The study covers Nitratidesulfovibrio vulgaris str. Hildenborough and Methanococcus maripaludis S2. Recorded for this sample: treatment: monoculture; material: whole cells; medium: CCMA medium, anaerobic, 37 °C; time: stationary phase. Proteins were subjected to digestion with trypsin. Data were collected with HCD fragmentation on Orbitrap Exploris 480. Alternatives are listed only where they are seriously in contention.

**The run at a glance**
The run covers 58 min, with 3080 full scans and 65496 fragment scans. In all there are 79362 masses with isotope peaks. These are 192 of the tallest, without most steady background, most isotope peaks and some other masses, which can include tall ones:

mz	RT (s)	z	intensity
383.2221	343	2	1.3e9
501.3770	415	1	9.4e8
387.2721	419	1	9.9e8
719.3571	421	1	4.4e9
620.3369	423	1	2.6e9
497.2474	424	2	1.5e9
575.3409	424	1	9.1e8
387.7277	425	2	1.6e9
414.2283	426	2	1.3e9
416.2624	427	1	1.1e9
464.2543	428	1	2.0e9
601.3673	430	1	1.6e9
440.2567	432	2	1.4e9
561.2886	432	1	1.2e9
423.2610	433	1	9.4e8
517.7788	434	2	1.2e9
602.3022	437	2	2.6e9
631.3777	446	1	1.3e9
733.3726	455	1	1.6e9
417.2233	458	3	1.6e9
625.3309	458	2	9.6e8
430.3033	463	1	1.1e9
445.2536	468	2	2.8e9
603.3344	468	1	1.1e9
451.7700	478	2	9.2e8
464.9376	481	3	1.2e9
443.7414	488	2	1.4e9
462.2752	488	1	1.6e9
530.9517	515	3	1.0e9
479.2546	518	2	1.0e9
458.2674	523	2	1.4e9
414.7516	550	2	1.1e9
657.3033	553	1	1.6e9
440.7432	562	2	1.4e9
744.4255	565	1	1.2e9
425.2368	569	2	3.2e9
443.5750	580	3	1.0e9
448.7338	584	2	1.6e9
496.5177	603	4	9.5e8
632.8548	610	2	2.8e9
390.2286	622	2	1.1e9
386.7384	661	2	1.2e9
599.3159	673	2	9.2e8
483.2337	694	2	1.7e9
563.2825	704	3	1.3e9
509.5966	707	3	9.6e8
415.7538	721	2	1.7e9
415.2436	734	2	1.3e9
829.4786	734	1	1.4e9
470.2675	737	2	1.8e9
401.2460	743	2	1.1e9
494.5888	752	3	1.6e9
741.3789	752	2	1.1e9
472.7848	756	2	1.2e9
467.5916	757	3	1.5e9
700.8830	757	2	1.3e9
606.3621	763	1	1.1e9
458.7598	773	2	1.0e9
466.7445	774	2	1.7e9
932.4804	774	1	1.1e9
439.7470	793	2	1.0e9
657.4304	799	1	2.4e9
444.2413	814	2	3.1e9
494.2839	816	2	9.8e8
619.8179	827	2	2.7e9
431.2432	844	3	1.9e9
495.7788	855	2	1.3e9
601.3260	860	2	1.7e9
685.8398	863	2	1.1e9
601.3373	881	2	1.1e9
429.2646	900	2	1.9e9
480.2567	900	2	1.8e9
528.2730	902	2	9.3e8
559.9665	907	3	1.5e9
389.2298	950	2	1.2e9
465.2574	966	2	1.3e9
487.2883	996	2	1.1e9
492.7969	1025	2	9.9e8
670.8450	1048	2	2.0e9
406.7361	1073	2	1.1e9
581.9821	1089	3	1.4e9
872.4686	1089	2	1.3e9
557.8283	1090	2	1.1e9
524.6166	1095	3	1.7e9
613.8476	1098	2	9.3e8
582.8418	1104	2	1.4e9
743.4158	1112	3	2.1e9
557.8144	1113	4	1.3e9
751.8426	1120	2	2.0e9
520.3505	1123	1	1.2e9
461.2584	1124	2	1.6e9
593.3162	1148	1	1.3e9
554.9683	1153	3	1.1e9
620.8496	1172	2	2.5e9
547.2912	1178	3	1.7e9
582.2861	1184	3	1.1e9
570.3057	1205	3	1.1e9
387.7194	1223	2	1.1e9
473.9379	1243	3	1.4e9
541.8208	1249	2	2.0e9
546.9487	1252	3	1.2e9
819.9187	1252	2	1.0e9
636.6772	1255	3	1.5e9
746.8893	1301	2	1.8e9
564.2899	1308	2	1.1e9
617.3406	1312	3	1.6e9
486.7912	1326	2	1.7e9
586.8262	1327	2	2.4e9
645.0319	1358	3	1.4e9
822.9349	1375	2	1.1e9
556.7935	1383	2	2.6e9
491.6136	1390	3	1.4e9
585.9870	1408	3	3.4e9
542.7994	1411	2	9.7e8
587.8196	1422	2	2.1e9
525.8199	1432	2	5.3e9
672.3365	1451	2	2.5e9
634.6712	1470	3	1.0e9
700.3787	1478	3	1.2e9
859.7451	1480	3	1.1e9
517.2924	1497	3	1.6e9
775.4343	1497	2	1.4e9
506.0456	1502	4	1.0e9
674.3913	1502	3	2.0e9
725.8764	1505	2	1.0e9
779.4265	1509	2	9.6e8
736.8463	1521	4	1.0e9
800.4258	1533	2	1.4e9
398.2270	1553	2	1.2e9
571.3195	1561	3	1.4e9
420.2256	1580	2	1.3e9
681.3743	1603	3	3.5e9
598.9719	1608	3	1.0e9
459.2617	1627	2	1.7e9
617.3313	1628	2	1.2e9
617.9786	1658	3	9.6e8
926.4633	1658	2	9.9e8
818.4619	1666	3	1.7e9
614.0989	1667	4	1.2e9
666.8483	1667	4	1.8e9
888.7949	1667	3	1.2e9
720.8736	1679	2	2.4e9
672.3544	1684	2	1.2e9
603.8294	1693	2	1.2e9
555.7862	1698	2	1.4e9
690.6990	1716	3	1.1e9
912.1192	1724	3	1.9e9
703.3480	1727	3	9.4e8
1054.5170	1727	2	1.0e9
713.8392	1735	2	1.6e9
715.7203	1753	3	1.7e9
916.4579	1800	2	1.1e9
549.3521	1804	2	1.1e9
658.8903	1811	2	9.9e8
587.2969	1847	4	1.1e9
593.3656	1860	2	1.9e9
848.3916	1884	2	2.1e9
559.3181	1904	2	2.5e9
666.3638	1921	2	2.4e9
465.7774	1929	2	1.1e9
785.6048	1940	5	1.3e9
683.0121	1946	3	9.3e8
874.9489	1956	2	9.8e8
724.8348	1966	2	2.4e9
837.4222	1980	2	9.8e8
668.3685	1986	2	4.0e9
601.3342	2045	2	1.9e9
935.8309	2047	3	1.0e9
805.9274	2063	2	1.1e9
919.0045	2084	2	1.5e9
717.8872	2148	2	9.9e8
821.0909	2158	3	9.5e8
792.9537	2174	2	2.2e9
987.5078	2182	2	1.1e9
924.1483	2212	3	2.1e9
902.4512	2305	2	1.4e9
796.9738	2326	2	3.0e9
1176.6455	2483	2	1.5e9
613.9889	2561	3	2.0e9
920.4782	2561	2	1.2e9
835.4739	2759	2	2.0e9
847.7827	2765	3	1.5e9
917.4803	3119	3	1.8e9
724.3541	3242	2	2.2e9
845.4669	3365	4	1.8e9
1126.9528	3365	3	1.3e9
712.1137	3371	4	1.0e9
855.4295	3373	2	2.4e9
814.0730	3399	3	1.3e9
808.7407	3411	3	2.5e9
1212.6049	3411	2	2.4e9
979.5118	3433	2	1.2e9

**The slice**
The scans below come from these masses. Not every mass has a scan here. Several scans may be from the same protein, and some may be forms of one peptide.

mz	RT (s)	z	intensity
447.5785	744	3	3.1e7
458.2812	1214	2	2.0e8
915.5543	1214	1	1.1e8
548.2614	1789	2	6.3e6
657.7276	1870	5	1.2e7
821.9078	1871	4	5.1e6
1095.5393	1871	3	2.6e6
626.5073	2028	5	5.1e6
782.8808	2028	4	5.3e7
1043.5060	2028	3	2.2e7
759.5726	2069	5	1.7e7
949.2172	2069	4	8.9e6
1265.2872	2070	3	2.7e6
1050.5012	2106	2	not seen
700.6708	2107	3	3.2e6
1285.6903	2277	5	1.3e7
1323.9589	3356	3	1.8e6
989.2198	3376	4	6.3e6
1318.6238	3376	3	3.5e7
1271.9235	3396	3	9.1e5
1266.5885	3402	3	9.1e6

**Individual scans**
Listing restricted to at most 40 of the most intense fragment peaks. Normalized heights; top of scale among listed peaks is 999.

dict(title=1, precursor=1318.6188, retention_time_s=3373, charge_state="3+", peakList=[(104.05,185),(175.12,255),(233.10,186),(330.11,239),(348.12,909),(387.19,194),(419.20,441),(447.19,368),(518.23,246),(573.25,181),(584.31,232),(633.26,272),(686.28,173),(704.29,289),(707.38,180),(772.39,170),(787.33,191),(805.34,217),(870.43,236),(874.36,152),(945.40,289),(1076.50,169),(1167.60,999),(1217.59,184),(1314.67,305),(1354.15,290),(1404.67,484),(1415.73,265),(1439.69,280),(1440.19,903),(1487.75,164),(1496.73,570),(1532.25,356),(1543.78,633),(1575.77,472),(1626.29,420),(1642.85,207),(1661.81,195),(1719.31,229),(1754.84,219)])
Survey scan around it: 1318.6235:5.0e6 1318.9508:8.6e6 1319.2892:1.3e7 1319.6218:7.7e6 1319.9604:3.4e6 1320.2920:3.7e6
Fragment assignments:
y1 +R: 175.12
y7: 870.43
y10 +PSL: 1167.60
y10²⁺: 584.31
y11 +F: 1314.67
y12 +T: 1415.73
y14 +GA: 1543.78
y14²⁺: 772.39
y15 +V: 1642.85
y26²⁺: 1439.69
b2 +MT: 233.10
b3 +D: 348.12
b4 +V: 447.19
b5 +A: 518.23
b6 +D: 633.26
b7 +A: 704.29
b8 +T: 805.34
b11 +SAI: 1076.50
b3-H2O: 330.11
b7-H2O: 686.28
b8-H2O: 787.33
b9-H2O: 874.36
b10-H2O: 945.40
internal TDVA: 387.19
M immonium: 104.05
y26²⁺ iso1: 1440.19
Top hit: MTDVADATSAIATASDQEWEAFVGATFPSLYAMMAKR [probable]
Source protein: Acetyl-CoA C-acetyltransferase (MMP1212, Q6LXY2)

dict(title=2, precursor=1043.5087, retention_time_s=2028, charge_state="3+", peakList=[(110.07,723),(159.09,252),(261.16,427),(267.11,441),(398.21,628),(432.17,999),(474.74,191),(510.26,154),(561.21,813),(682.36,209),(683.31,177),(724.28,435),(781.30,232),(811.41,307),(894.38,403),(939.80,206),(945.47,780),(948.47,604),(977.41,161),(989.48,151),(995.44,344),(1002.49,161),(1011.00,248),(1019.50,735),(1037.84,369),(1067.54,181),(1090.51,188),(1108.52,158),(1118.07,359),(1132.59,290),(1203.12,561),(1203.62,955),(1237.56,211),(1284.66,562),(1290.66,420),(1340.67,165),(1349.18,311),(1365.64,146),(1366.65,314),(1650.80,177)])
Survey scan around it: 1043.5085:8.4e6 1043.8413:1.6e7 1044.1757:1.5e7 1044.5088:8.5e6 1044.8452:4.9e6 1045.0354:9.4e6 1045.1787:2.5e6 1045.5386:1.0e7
Fragment assignments:
y2 +NK: 261.16
y3 +H: 398.21
y6 +NAV: 682.36
y7 +E: 811.41
y8 +H: 948.47
y8²⁺: 474.74
y9 +A: 1019.50
y9²⁺: 510.26
y10 +I: 1132.59
y11 +A: 1203.62
y12 +S: 1290.66
y15 +SSW: 1650.80
y18²⁺ +EQL: 1011.00
y19²⁺ +I: 1067.54
y20²⁺ +T: 1118.07
y22²⁺ +GL: 1203.12
y23²⁺ +Y: 1284.66
y24²⁺ +E: 1349.18
y25³⁺ +H: 945.47
b3 +YMH: 432.17
b4 +E: 561.21
b5 +Y: 724.28
b6 +G: 781.30
b7 +L: 894.38
b9 +TI: 1108.52
b10 +E: 1237.56
b11²⁺ +Q: 683.31
y24-NH3²⁺: 1340.67
b8-H2O: 977.41
b9-H2O: 1090.51
parent-NH3³⁺: 1037.84
internal HE: 267.11
H immonium: 110.07
W immonium: 159.09
Top hit: YMHEYGLTIEQLSSWSAIAHENAVHNK [secure]
Source protein: Acetyl-CoA C-acetyltransferase (MMP1212, Q6LXY2)

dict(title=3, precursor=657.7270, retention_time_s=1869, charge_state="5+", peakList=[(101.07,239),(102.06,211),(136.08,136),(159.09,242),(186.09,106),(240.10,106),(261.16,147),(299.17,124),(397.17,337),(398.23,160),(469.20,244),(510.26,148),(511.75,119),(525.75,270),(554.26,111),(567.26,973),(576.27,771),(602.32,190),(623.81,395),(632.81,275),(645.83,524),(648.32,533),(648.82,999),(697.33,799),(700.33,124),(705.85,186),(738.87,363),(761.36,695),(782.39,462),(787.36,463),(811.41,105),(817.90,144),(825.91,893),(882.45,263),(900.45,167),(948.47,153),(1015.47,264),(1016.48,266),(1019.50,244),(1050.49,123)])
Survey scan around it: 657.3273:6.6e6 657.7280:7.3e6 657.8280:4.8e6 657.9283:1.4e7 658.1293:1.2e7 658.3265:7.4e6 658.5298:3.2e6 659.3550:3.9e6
Compared with scan 2, this peptide measures about 156.09 Da heavier. Recurring here: scan 2's y2, y7, y8, y9 and y9²⁺. Shifted by that mass, divided by the ion's charge: scan 2's b7 to 1050.49 (b8 here), b11²⁺ to 761.36 (b12²⁺ here).
Fragment assignments:
y2 +NK: 261.16
y7: 811.41
y8 +H: 948.47
y9 +A: 1019.50
y9²⁺: 510.26
y11²⁺ +AI: 602.32
y12²⁺ +S: 645.83
y13²⁺ +W: 738.87
y14²⁺ +S: 782.39
y15²⁺ +S: 825.91
y16²⁺ +L: 882.45
b7²⁺: 469.20
b8 +L: 1050.49
b8²⁺: 525.75
b9²⁺ +T: 576.27
b10²⁺ +I: 632.81
b11²⁺ +E: 697.33
b12²⁺ +Q: 761.36
b13²⁺ +L: 817.90
b9-H2O²⁺: 567.26
b10-H2O²⁺: 623.81
Q immonium: 101.07
E immonium: 102.06
Y immonium: 136.08
W immonium: 159.09
Top hit: RYMHEYGLTIEQLSSWSAIAHENAVHNK [secure]
Source protein: Acetyl-CoA C-acetyltransferase (MMP1212, Q6LXY2)
Likely interfering peptide: QGIDLSEFNYK, charge 2, m/z 657.33; its peaks: b2 186.09, b3 299.17, y5 700.33, y6 787.36, y7 900.45, y8 1015.47

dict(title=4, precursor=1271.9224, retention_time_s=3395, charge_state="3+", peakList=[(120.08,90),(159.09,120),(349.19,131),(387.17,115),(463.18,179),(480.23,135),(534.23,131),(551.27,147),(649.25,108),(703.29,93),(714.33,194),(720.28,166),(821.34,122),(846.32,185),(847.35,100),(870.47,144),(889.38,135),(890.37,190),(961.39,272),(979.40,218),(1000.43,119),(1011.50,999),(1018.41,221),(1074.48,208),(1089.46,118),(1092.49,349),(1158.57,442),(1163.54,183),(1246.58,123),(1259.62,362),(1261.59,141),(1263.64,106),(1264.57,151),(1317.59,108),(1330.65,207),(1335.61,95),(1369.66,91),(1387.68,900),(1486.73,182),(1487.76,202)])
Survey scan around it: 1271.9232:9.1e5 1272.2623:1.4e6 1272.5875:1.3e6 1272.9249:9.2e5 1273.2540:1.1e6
Fragment assignments:
y3 +MAK: 349.19
y4 +M: 480.23
y5 +A: 551.27
y6 +Y: 714.33
y9 +PSL: 1011.50
y10 +F: 1158.57
y11 +T: 1259.62
y12 +A: 1330.65
y13 +G: 1387.68
y14 +V: 1486.73
b4: 463.18
b5 +A: 534.23
b6 +D: 649.25
b7 +A: 720.28
b8 +T: 821.34
b10 +SA: 979.40
b11 +I: 1092.49
b12 +A: 1163.54
b13 +T: 1264.57
b14 +A: 1335.61
y13-H2O: 1369.66
b9-H2O: 890.37
b10-H2O: 961.39
b11-H2O: 1074.48
b13-H2O: 1246.58
b14-H2O: 1317.59
internal WEA: 387.17
F immonium: 120.08
W immonium: 159.09
Top hit: M[+15.9949]TDVADATSAIATASDQEWEAFVGATFPSLYAMMAK [probable]
Source protein: Acetyl-CoA C-acetyltransferase (MMP1212, Q6LXY2)

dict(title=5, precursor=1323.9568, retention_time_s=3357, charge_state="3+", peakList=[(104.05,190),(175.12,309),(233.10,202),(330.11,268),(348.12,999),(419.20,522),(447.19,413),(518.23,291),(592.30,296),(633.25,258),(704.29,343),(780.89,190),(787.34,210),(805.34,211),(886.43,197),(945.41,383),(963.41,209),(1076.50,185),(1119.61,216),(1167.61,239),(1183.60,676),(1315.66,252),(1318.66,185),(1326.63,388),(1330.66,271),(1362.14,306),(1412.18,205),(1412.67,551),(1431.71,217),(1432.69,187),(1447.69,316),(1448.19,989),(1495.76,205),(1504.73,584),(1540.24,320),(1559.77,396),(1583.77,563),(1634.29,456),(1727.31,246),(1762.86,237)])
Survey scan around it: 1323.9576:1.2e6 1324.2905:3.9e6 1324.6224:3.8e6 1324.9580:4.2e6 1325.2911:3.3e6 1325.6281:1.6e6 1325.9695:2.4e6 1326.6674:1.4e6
Compared with scan 1, this peptide measures about 16.01 Da heavier. Recurring here: that scan's b3, b4, b5, b6, b7, b8, b11 and y1. Moved by the same mass, divided by the ion's charge: that scan's y7 to 886.43, y10 to 1183.60, y10²⁺ to 592.30, y11 to 1330.66, y12 to 1431.71.
Fragment assignments:
y1 +R: 175.12
y7: 886.43
y10 +PSL: 1183.60
y10²⁺: 592.30
y11 +F: 1330.66
y12 +T: 1431.71
y14 +GA: 1559.77
y25²⁺: 1412.18
y26²⁺ +A: 1447.69
b2 +MT: 233.10
b3 +D: 348.12
b4 +V: 447.19
b5 +A: 518.23
b6 +D: 633.25
b7 +A: 704.29
b8 +T: 805.34
b10 +SA: 963.41
b11 +I: 1076.50
b3-H2O: 330.11
b8-H2O: 787.34
b10-H2O: 945.41
M immonium: 104.05
y25²⁺ iso1: 1412.67
y26²⁺ iso1: 1448.19
Top hit: MTDVADATSAIATASDQEWEAFVGATFPSLYAM[+15.9949]MAKR [uncertain]; MTDVADATSAIATASDQEWEAFVGATFPSLYAMM[+15.9949]AKR [outside chance]
The doubt is over which residue is modified.
Source protein: Acetyl-CoA C-acetyltransferase (MMP1212, Q6LXY2)

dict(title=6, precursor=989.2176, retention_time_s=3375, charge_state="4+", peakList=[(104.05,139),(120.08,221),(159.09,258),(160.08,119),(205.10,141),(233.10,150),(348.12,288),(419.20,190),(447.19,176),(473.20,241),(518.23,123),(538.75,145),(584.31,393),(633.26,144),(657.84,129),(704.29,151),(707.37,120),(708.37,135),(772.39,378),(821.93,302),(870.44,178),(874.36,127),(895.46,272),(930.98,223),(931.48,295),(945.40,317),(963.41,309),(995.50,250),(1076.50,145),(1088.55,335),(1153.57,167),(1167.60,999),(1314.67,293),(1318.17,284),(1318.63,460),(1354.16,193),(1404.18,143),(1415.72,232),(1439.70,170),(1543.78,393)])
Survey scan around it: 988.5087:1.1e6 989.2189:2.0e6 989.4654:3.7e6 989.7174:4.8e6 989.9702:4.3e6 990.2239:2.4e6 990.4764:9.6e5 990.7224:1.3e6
The same neutral mass as scan 1, in a different charge state and at about the same time. The peaks in common include that scan's y7, y10, y10²⁺, y11, y12, y14, y14²⁺ and y26²⁺.
Fragment assignments:
y6: 707.37
y7 +Y: 870.44
y10 +PSL: 1167.60
y10²⁺: 584.31
y11 +F: 1314.67
y11²⁺: 657.84
y12 +T: 1415.72
y12²⁺: 708.37
y14 +GA: 1543.78
y14²⁺: 772.39
y15²⁺ +V: 821.93
y16²⁺ +F: 895.46
y17²⁺ +A: 930.98
y18²⁺ +E: 995.50
y19²⁺ +W: 1088.55
y26²⁺: 1439.70
b2 +MT: 233.10
b3 +D: 348.12
b4 +V: 447.19
b5 +A: 518.23
b6 +D: 633.26
b7 +A: 704.29
b10 +TSA: 963.41
b11 +I: 1076.50
b9-H2O: 874.36
b10-H2O: 945.40
a2: 205.10
a4: 419.20
parent³⁺: 1318.63
M immonium: 104.05
F immonium: 120.08
W immonium: 159.09
y17²⁺ iso1: 931.48
Top hit: MTDVADATSAIATASDQEWEAFVGATFPSLYAMMAKR [secure]
Source protein: Acetyl-CoA C-acetyltransferase (MMP1212, Q6LXY2)

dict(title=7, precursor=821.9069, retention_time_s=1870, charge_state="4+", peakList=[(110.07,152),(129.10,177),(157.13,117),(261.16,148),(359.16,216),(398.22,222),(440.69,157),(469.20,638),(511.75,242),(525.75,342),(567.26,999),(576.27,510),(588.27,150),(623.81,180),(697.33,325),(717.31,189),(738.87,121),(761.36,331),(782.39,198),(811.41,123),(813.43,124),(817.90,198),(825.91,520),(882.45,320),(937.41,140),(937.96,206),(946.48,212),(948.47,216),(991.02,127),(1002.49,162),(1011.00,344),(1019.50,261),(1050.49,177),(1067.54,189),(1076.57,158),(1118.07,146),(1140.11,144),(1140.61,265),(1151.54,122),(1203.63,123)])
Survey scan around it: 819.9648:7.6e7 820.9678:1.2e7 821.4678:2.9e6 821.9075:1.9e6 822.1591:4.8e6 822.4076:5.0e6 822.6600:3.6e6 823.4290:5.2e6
The same neutral mass as scan 3, in a different charge state and at about the same time. Recurring here: scan 3's y2, y7, y8, y9, y13²⁺, y14²⁺, y15²⁺ and y16²⁺.
Fragment assignments:
y2 +NK: 261.16
y3 +H: 398.22
y7: 811.41
y8 +H: 948.47
y9 +A: 1019.50
y11 +AI: 1203.63
y13²⁺ +WS: 738.87
y14²⁺ +S: 782.39
y15²⁺ +S: 825.91
y16²⁺ +L: 882.45
y17²⁺ +Q: 946.48
y18²⁺ +E: 1011.00
y19²⁺ +I: 1067.54
y20²⁺ +T: 1118.07
b4: 588.27
b5 +E: 717.31
b5²⁺: 359.16
b6²⁺ +Y: 440.69
b7 +G: 937.41
b7²⁺: 469.20
b8 +L: 1050.49
b8²⁺: 525.75
b9 +T: 1151.54
b9²⁺: 576.27
b11²⁺ +IE: 697.33
b12²⁺ +Q: 761.36
b13²⁺ +L: 817.90
y1-H2O: 129.10
y17-NH3²⁺: 937.96
b9-H2O²⁺: 567.26
b10-H2O²⁺: 623.81
H immonium: 110.07
Top hit: RYMHEYGLTIEQLSSWSAIAHENAVHNK [secure]
Source protein: Acetyl-CoA C-acetyltransferase (MMP1212, Q6LXY2)

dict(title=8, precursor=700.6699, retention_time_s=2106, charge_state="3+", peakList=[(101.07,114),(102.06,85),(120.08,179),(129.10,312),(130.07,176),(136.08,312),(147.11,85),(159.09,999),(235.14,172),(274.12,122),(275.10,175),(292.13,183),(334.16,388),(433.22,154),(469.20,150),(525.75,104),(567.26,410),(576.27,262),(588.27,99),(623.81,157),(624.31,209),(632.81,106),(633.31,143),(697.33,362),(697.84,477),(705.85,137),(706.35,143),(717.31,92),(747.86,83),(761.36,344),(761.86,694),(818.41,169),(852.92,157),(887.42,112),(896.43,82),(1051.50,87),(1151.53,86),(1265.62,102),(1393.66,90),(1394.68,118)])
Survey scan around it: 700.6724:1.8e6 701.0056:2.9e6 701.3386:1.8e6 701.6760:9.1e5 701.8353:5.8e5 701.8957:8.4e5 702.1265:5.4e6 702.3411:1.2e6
Against scan 7, the neutral mass is about 1184.61 Da lighter. The peaks in common include that scan's b4, b5, b7²⁺, b8²⁺, b9, b9²⁺, b11²⁺ and b12²⁺.
Fragment assignments:
y2 +WS: 292.13
b4: 588.27
b5 +E: 717.31
b7²⁺ +YG: 469.20
b8²⁺ +L: 525.75
b9 +T: 1151.53
b9²⁺: 576.27
b10²⁺ +I: 632.81
b11 +E: 1393.66
b11²⁺: 697.33
b12²⁺ +Q: 761.36
y2-H2O: 274.12
b9-H2O²⁺: 567.26
b10-H2O²⁺: 623.81
b14-NH3²⁺: 852.92
b15-NH3²⁺: 896.43
Q immonium: 101.07
E immonium: 102.06
Y immonium: 136.08
W immonium: 159.09
b10-H2O²⁺ iso1: 624.31
b10²⁺ iso1: 633.31
b11²⁺ iso1: 697.84
Top hit: RYMHEYGLTIEQLSSWS [secure]
Source protein: Acetyl-CoA C-acetyltransferase (MMP1212, Q6LXY2)

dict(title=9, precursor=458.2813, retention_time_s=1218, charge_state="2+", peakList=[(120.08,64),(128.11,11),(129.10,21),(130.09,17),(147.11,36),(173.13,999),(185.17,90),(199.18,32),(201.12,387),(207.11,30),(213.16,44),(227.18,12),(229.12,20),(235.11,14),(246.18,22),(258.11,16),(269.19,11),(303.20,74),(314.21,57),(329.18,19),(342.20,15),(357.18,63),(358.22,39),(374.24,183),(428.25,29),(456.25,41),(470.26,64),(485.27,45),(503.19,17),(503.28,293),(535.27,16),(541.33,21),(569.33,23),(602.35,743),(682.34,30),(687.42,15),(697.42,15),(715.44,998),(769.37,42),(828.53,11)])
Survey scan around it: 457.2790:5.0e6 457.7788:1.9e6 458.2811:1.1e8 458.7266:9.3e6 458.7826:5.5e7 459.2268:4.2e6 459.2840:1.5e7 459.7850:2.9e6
Fragment assignments:
y1 +K: 147.11
y2 +V: 246.18
y3 +G: 303.20
y4 +A: 374.24
y5 +E: 503.28
y6 +V: 602.35
y7 +I: 715.44
y7²⁺: 358.22
b2 +SL: 201.12
b3 +I: 314.21
y1-H2O: 129.10
y1-NH3: 130.09
y5-H2O: 485.27
y7-H2O: 697.42
a2: 173.13
internal IV-CO: 185.17
internal LI-CO: 199.18
internal IV: 213.16
internal LI: 227.18
internal VE: 229.12
internal EAG: 258.11
internal IVE: 342.20
internal VEAG: 357.18
Top hit: SLIVEAGVK [secure]
Source protein: Acetyl-CoA C-acetyltransferase (MMP1212, Q6LXY2)

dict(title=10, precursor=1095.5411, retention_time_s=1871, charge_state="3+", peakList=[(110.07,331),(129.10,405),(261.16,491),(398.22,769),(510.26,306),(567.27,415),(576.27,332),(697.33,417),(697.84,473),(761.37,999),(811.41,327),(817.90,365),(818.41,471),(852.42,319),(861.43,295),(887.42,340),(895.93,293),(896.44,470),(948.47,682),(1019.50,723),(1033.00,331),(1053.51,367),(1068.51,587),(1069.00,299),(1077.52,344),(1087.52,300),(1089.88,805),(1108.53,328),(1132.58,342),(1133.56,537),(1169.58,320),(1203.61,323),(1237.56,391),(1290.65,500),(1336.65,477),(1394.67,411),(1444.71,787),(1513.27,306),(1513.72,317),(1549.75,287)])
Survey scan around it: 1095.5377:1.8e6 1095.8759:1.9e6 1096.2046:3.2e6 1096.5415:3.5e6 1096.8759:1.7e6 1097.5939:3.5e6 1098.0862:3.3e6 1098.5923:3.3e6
Same neutral mass as scan 3, at another charge and at about the same time. Shared peaks include that scan's b11²⁺, b12²⁺, b13²⁺, y2, y7, y8, y9 and y9²⁺.
Fragment assignments:
y2 +NK: 261.16
y3 +H: 398.22
y7: 811.41
y8 +H: 948.47
y9 +A: 1019.50
y9²⁺: 510.26
y10 +I: 1132.58
y11 +A: 1203.61
y12 +S: 1290.65
b9²⁺: 576.27
b11²⁺ +IE: 697.33
b12²⁺ +Q: 761.37
b13²⁺ +L: 817.90
b14²⁺ +S: 861.43
b19²⁺: 1133.56
b24²⁺: 1394.67
y1-H2O: 129.10
b9-H2O²⁺: 567.27
b14-H2O²⁺: 852.42
b15-H2O²⁺: 895.93
b15-NH3²⁺: 896.44
b18-NH3²⁺: 1068.51
parent-NH3³⁺: 1089.88
H immonium: 110.07
b11²⁺ iso1: 697.84
Top hit: RYMHEYGLTIEQLSSWSAIAHENAVHNK [secure]
Source protein: Acetyl-CoA C-acetyltransferase (MMP1212, Q6LXY2)

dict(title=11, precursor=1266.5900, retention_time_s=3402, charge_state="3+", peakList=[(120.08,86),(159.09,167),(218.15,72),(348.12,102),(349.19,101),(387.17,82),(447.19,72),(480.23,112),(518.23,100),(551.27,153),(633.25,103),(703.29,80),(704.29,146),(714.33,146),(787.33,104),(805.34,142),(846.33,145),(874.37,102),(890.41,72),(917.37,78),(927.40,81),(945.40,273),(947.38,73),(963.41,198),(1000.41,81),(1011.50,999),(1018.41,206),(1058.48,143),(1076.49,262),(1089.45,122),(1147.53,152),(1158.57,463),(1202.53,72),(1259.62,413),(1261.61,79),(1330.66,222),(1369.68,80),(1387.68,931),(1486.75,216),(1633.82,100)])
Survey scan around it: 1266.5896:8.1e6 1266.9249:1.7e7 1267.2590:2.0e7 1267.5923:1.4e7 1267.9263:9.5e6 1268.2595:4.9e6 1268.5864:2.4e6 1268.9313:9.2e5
Compared with scan 4, this peptide measures about 16.00 Da lighter. Recurring here: that scan's y5, y6, y9, y10, y11, y12, y13 and y14. Moved by the same mass: scan 4's b4 to 447.19, b5 to 518.23, b6 to 633.25, b7 to 704.29, b8 to 805.34.
Fragment assignments:
y2 +AK: 218.15
y3 +M: 349.19
y4 +M: 480.23
y5 +A: 551.27
y6 +Y: 714.33
y9 +PSL: 1011.50
y10 +F: 1158.57
y11 +T: 1259.62
y12 +A: 1330.66
y13 +G: 1387.68
y14 +V: 1486.75
y15 +F: 1633.82
b3 +MTD: 348.12
b4 +V: 447.19
b5 +A: 518.23
b6 +D: 633.25
b7 +A: 704.29
b8 +T: 805.34
b10 +SA: 963.41
b11 +I: 1076.49
b12 +A: 1147.53
y13-H2O: 1369.68
b8-H2O: 787.33
b9-H2O: 874.37
b10-H2O: 945.40
b11-H2O: 1058.48
F immonium: 120.08
W immonium: 159.09
Top hit: MTDVADATSAIATASDQEWEAFVGATFPSLYAMMAK [secure]
Source protein: Acetyl-CoA C-acetyltransferase (MMP1212, Q6LXY2)

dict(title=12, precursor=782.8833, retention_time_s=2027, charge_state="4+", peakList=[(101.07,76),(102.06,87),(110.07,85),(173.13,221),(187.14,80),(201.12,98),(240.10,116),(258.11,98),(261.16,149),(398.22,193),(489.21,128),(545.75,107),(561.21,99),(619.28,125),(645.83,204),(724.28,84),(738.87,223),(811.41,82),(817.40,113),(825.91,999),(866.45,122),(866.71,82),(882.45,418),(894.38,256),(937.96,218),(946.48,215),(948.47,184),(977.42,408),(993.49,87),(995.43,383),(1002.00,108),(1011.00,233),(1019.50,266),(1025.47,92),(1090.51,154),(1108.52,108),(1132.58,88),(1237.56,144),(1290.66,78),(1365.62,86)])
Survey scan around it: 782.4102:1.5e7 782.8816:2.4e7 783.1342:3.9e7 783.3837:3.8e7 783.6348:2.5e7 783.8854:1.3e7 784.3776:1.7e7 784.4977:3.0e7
The same neutral mass as scan 2, in a different charge state and at about the same time. Recurring here: that scan's y2, y3, y7, y8, y9, y10, y12 and y18²⁺.
Fragment assignments:
y2 +NK: 261.16
y3 +H: 398.22
y7: 811.41
y8 +H: 948.47
y9 +A: 1019.50
y10 +I: 1132.58
y12 +SA: 1290.66
y12²⁺: 645.83
y13²⁺ +W: 738.87
y15²⁺ +SS: 825.91
y16²⁺ +L: 882.45
y17²⁺ +Q: 946.48
y18²⁺ +E: 1011.00
b4: 561.21
b5 +Y: 724.28
b7 +GL: 894.38
b8 +T: 995.43
b9 +I: 1108.52
b10 +E: 1237.56
b10²⁺: 619.28
b11 +Q: 1365.62
y15-NH3²⁺: 817.40
y17-NH3²⁺: 937.96
y18-H2O²⁺: 1002.00
b8-H2O: 977.42
b8-H2O²⁺: 489.21
b9-H2O: 1090.51
b9-H2O²⁺: 545.75
internal LS-CO: 173.13
internal LS: 201.12
internal EQ-H2O: 240.10
internal EQ: 258.11
Q immonium: 101.07
E immonium: 102.06
H immonium: 110.07
Top hit: YMHEYGLTIEQLSSWSAIAHENAVHNK [secure]
Source protein: Acetyl-CoA C-acetyltransferase (MMP1212, Q6LXY2)

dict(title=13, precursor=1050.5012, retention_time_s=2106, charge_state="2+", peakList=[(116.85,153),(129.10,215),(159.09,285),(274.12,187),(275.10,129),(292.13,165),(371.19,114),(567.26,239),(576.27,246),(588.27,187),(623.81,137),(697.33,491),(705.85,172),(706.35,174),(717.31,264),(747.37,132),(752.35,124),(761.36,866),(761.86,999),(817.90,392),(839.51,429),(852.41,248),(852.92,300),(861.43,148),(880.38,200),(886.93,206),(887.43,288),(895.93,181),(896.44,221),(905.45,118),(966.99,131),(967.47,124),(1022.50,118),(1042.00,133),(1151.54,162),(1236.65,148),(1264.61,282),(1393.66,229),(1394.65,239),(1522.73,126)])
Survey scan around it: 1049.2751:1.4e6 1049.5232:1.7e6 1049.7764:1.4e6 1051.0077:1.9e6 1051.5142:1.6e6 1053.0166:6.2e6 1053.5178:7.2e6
The same neutral mass as scan 8, at another charge and at about the same time. Shared peaks include scan 8's b4, b5, b9, b9²⁺, b11, b11²⁺, b12²⁺ and y2.
Fragment assignments:
y2 +WS: 292.13
b4: 588.27
b5 +E: 717.31
b6 +Y: 880.38
b9 +GLT: 1151.54
b9²⁺: 576.27
b10 +I: 1264.61
b11 +E: 1393.66
b11²⁺: 697.33
b12²⁺ +Q: 761.36
b13²⁺ +L: 817.90
b14²⁺ +S: 861.43
y2-H2O: 274.12
b9-H2O²⁺: 567.26
b10-H2O²⁺: 623.81
b12-H2O²⁺: 752.35
b14-H2O²⁺: 852.41
b14-NH3²⁺: 852.92
b15-H2O²⁺: 895.93
b15-NH3²⁺: 896.44
internal IEQ: 371.19
W immonium: 159.09
b12²⁺ iso1: 761.86
Top hit: RYMHEYGLTIEQLSSWS [secure]
Source protein: Acetyl-CoA C-acetyltransferase (MMP1212, Q6LXY2)

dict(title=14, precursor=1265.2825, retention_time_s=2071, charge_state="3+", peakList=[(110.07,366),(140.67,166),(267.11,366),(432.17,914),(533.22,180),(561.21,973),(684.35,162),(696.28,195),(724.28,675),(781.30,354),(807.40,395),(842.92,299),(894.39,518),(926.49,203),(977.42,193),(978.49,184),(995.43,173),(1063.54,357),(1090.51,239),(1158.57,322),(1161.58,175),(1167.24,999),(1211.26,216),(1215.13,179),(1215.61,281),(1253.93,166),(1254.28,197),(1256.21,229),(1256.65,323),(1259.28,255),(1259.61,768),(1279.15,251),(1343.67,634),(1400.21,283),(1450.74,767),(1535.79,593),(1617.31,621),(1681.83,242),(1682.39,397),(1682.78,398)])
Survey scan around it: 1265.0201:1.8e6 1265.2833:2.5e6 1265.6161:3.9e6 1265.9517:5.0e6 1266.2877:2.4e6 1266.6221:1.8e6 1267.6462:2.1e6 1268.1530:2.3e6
Against scan 2, the neutral mass is about 665.32 Da heavier. Shared peaks include that scan's b3, b4, b5, b6 and b7. Shifted by that mass, divided by the ion's charge: that scan's y2 to 926.49 (y7 here), y3 to 1063.54 (y8 here), y8²⁺ to 807.40 (y13²⁺ here), y9²⁺ to 842.92 (y14²⁺ here), y18²⁺ to 1343.67 (y23²⁺ here).
Fragment assignments:
y5: 684.35
y7 +NK: 926.49
y8 +H: 1063.54
y13²⁺: 807.40
y14²⁺ +A: 842.92
y17²⁺ +SAI: 978.49
y20²⁺ +SSW: 1158.57
y21²⁺ +L: 1215.13
y22²⁺ +Q: 1279.15
y23²⁺ +E: 1343.67
y24²⁺ +I: 1400.21
y25²⁺ +T: 1450.74
y27²⁺ +GL: 1535.79
y28²⁺ +Y: 1617.31
y29²⁺ +E: 1681.83
y30³⁺ +H: 1167.24
b3 +YMH: 432.17
b4 +E: 561.21
b5 +Y: 724.28
b6 +G: 781.30
b7 +L: 894.39
b8 +T: 995.43
b8-H2O: 977.42
b9-H2O: 1090.51
a4: 533.22
a5: 696.28
parent-H2O³⁺: 1259.28
parent-NH3³⁺: 1259.61
internal HE: 267.11
H immonium: 110.07
Top hit: YMHEYGLTIEQLSSWSAIAHENAVHNKYAQFR [secure]
Source protein: Acetyl-CoA C-acetyltransferase (MMP1212, Q6LXY2)

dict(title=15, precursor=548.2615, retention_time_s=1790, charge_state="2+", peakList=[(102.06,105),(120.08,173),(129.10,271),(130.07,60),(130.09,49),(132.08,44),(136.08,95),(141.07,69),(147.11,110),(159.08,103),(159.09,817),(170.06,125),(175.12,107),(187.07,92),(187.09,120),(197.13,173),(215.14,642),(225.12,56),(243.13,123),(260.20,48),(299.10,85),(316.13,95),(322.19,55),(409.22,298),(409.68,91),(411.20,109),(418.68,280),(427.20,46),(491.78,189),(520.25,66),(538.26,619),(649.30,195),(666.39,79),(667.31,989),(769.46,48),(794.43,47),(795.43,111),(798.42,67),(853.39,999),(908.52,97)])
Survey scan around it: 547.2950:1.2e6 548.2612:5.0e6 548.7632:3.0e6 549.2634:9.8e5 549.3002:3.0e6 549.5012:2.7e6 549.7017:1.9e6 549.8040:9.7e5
Fragment assignments:
y1 +R: 175.12
y2 +F: 322.19
y3 +S: 409.22
y4 +E: 538.26
y5 +E: 667.31
y6 +W: 853.39
y6²⁺: 427.20
b2 +EL: 243.13
y4-H2O: 520.25
y5-H2O: 649.30
y6-NH3²⁺: 418.68
b2-H2O: 225.12
b3-H2O: 411.20
a1: 102.06
a2: 215.14
internal WE: 316.13
F immonium: 120.08
W immonium: 159.09
Top hit: ELWEESFR [secure]
Source protein: Acetyl-CoA C-acetyltransferase (MMP1212, Q6LXY2)

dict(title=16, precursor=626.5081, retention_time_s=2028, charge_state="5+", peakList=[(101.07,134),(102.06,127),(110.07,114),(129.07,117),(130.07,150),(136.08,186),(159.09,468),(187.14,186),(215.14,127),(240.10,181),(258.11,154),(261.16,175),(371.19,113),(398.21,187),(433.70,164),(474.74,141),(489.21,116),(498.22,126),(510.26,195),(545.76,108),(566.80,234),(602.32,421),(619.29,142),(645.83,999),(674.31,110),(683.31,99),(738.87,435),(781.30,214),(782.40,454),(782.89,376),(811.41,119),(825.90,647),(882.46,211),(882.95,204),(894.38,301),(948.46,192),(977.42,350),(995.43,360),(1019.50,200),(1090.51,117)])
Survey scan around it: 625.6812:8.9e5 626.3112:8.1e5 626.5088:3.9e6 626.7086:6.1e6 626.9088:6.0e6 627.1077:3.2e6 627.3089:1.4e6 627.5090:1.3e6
Same neutral mass as scan 12, at another charge and at about the same time. Shared peaks include that scan's y2, y3, y7, y8, y9, y12²⁺, y13²⁺ and y15²⁺.
Fragment assignments:
y2 +NK: 261.16
y3 +H: 398.21
y7: 811.41
y8 +H: 948.46
y8²⁺: 474.74
y9 +A: 1019.50
y9²⁺: 510.26
y10²⁺ +I: 566.80
y11²⁺ +A: 602.32
y12²⁺ +S: 645.83
y13²⁺ +W: 738.87
y15²⁺ +SS: 825.90
b6: 781.30
b7 +L: 894.38
b8 +T: 995.43
b8²⁺: 498.22
b10²⁺ +IE: 619.29
b11²⁺ +Q: 683.31
b8-H2O: 977.42
b8-H2O²⁺: 489.21
b9-H2O: 1090.51
b9-H2O²⁺: 545.76
b11-H2O²⁺: 674.31
internal LT-CO: 187.14
internal LT: 215.14
internal EQ-H2O: 240.10
internal EQ: 258.11
internal IEQ: 371.19
Q immonium: 101.07
E immonium: 102.06
H immonium: 110.07
Y immonium: 136.08
W immonium: 159.09
Top hit: YMHEYGLTIEQLSSWSAIAHENAVHNK [secure]
Source protein: Acetyl-CoA C-acetyltransferase (MMP1212, Q6LXY2)

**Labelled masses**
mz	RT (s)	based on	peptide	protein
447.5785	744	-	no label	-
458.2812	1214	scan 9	SLIVEAGVK	Acetyl-CoA C-acetyltransferase (Q6LXY2)
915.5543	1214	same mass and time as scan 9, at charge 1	SLIVEAGVK	Acetyl-CoA C-acetyltransferase (Q6LXY2)
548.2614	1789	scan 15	ELWEESFR	Acetyl-CoA C-acetyltransferase (Q6LXY2)
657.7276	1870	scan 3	RYMHEYGLTIEQLSSWSAIAHENAVHNK	Acetyl-CoA C-acetyltransferase (Q6LXY2)
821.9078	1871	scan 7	RYMHEYGLTIEQLSSWSAIAHENAVHNK	Acetyl-CoA C-acetyltransferase (Q6LXY2)
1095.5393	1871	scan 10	RYMHEYGLTIEQLSSWSAIAHENAVHNK	Acetyl-CoA C-acetyltransferase (Q6LXY2)
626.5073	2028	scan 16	YMHEYGLTIEQLSSWSAIAHENAVHNK	Acetyl-CoA C-acetyltransferase (Q6LXY2)
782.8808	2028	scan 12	YMHEYGLTIEQLSSWSAIAHENAVHNK	Acetyl-CoA C-acetyltransferase (Q6LXY2)
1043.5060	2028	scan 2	YMHEYGLTIEQLSSWSAIAHENAVHNK	Acetyl-CoA C-acetyltransferase (Q6LXY2)
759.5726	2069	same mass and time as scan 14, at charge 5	YMHEYGLTIEQLSSWSAIAHENAVHNKYAQFR	Acetyl-CoA C-acetyltransferase (Q6LXY2)
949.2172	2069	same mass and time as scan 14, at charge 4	YMHEYGLTIEQLSSWSAIAHENAVHNKYAQFR	Acetyl-CoA C-acetyltransferase (Q6LXY2)
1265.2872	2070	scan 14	YMHEYGLTIEQLSSWSAIAHENAVHNKYAQFR	Acetyl-CoA C-acetyltransferase (Q6LXY2)
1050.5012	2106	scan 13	RYMHEYGLTIEQLSSWS	Acetyl-CoA C-acetyltransferase (Q6LXY2)
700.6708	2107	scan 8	RYMHEYGLTIEQLSSWS	Acetyl-CoA C-acetyltransferase (Q6LXY2)
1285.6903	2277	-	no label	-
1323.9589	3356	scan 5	MTDVADATSAIATASDQEWEAFVGATFPSLYAM[+15.9949]MAKR (site uncertain)	Acetyl-CoA C-acetyltransferase (Q6LXY2)
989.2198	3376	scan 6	MTDVADATSAIATASDQEWEAFVGATFPSLYAMMAKR	Acetyl-CoA C-acetyltransferase (Q6LXY2)
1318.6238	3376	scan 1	MTDVADATSAIATASDQEWEAFVGATFPSLYAMMAKR	Acetyl-CoA C-acetyltransferase (Q6LXY2)
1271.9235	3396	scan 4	M[+15.9949]TDVADATSAIATASDQEWEAFVGATFPSLYAMMAK	Acetyl-CoA C-acetyltransferase (Q6LXY2)
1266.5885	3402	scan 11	MTDVADATSAIATASDQEWEAFVGATFPSLYAMMAK	Acetyl-CoA C-acetyltransferase (Q6LXY2)

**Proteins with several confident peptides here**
- Scans 1, 2, 3, 4, 5, 6, 7, 8, 9, 10, 11, 12, 13, 14, 15 and 16: 8 peptides of Acetyl-CoA C-acetyltransferase (MMP1212, Q6LXY2). These scans cover residues 16-32 and 115-183 of its 392 residues.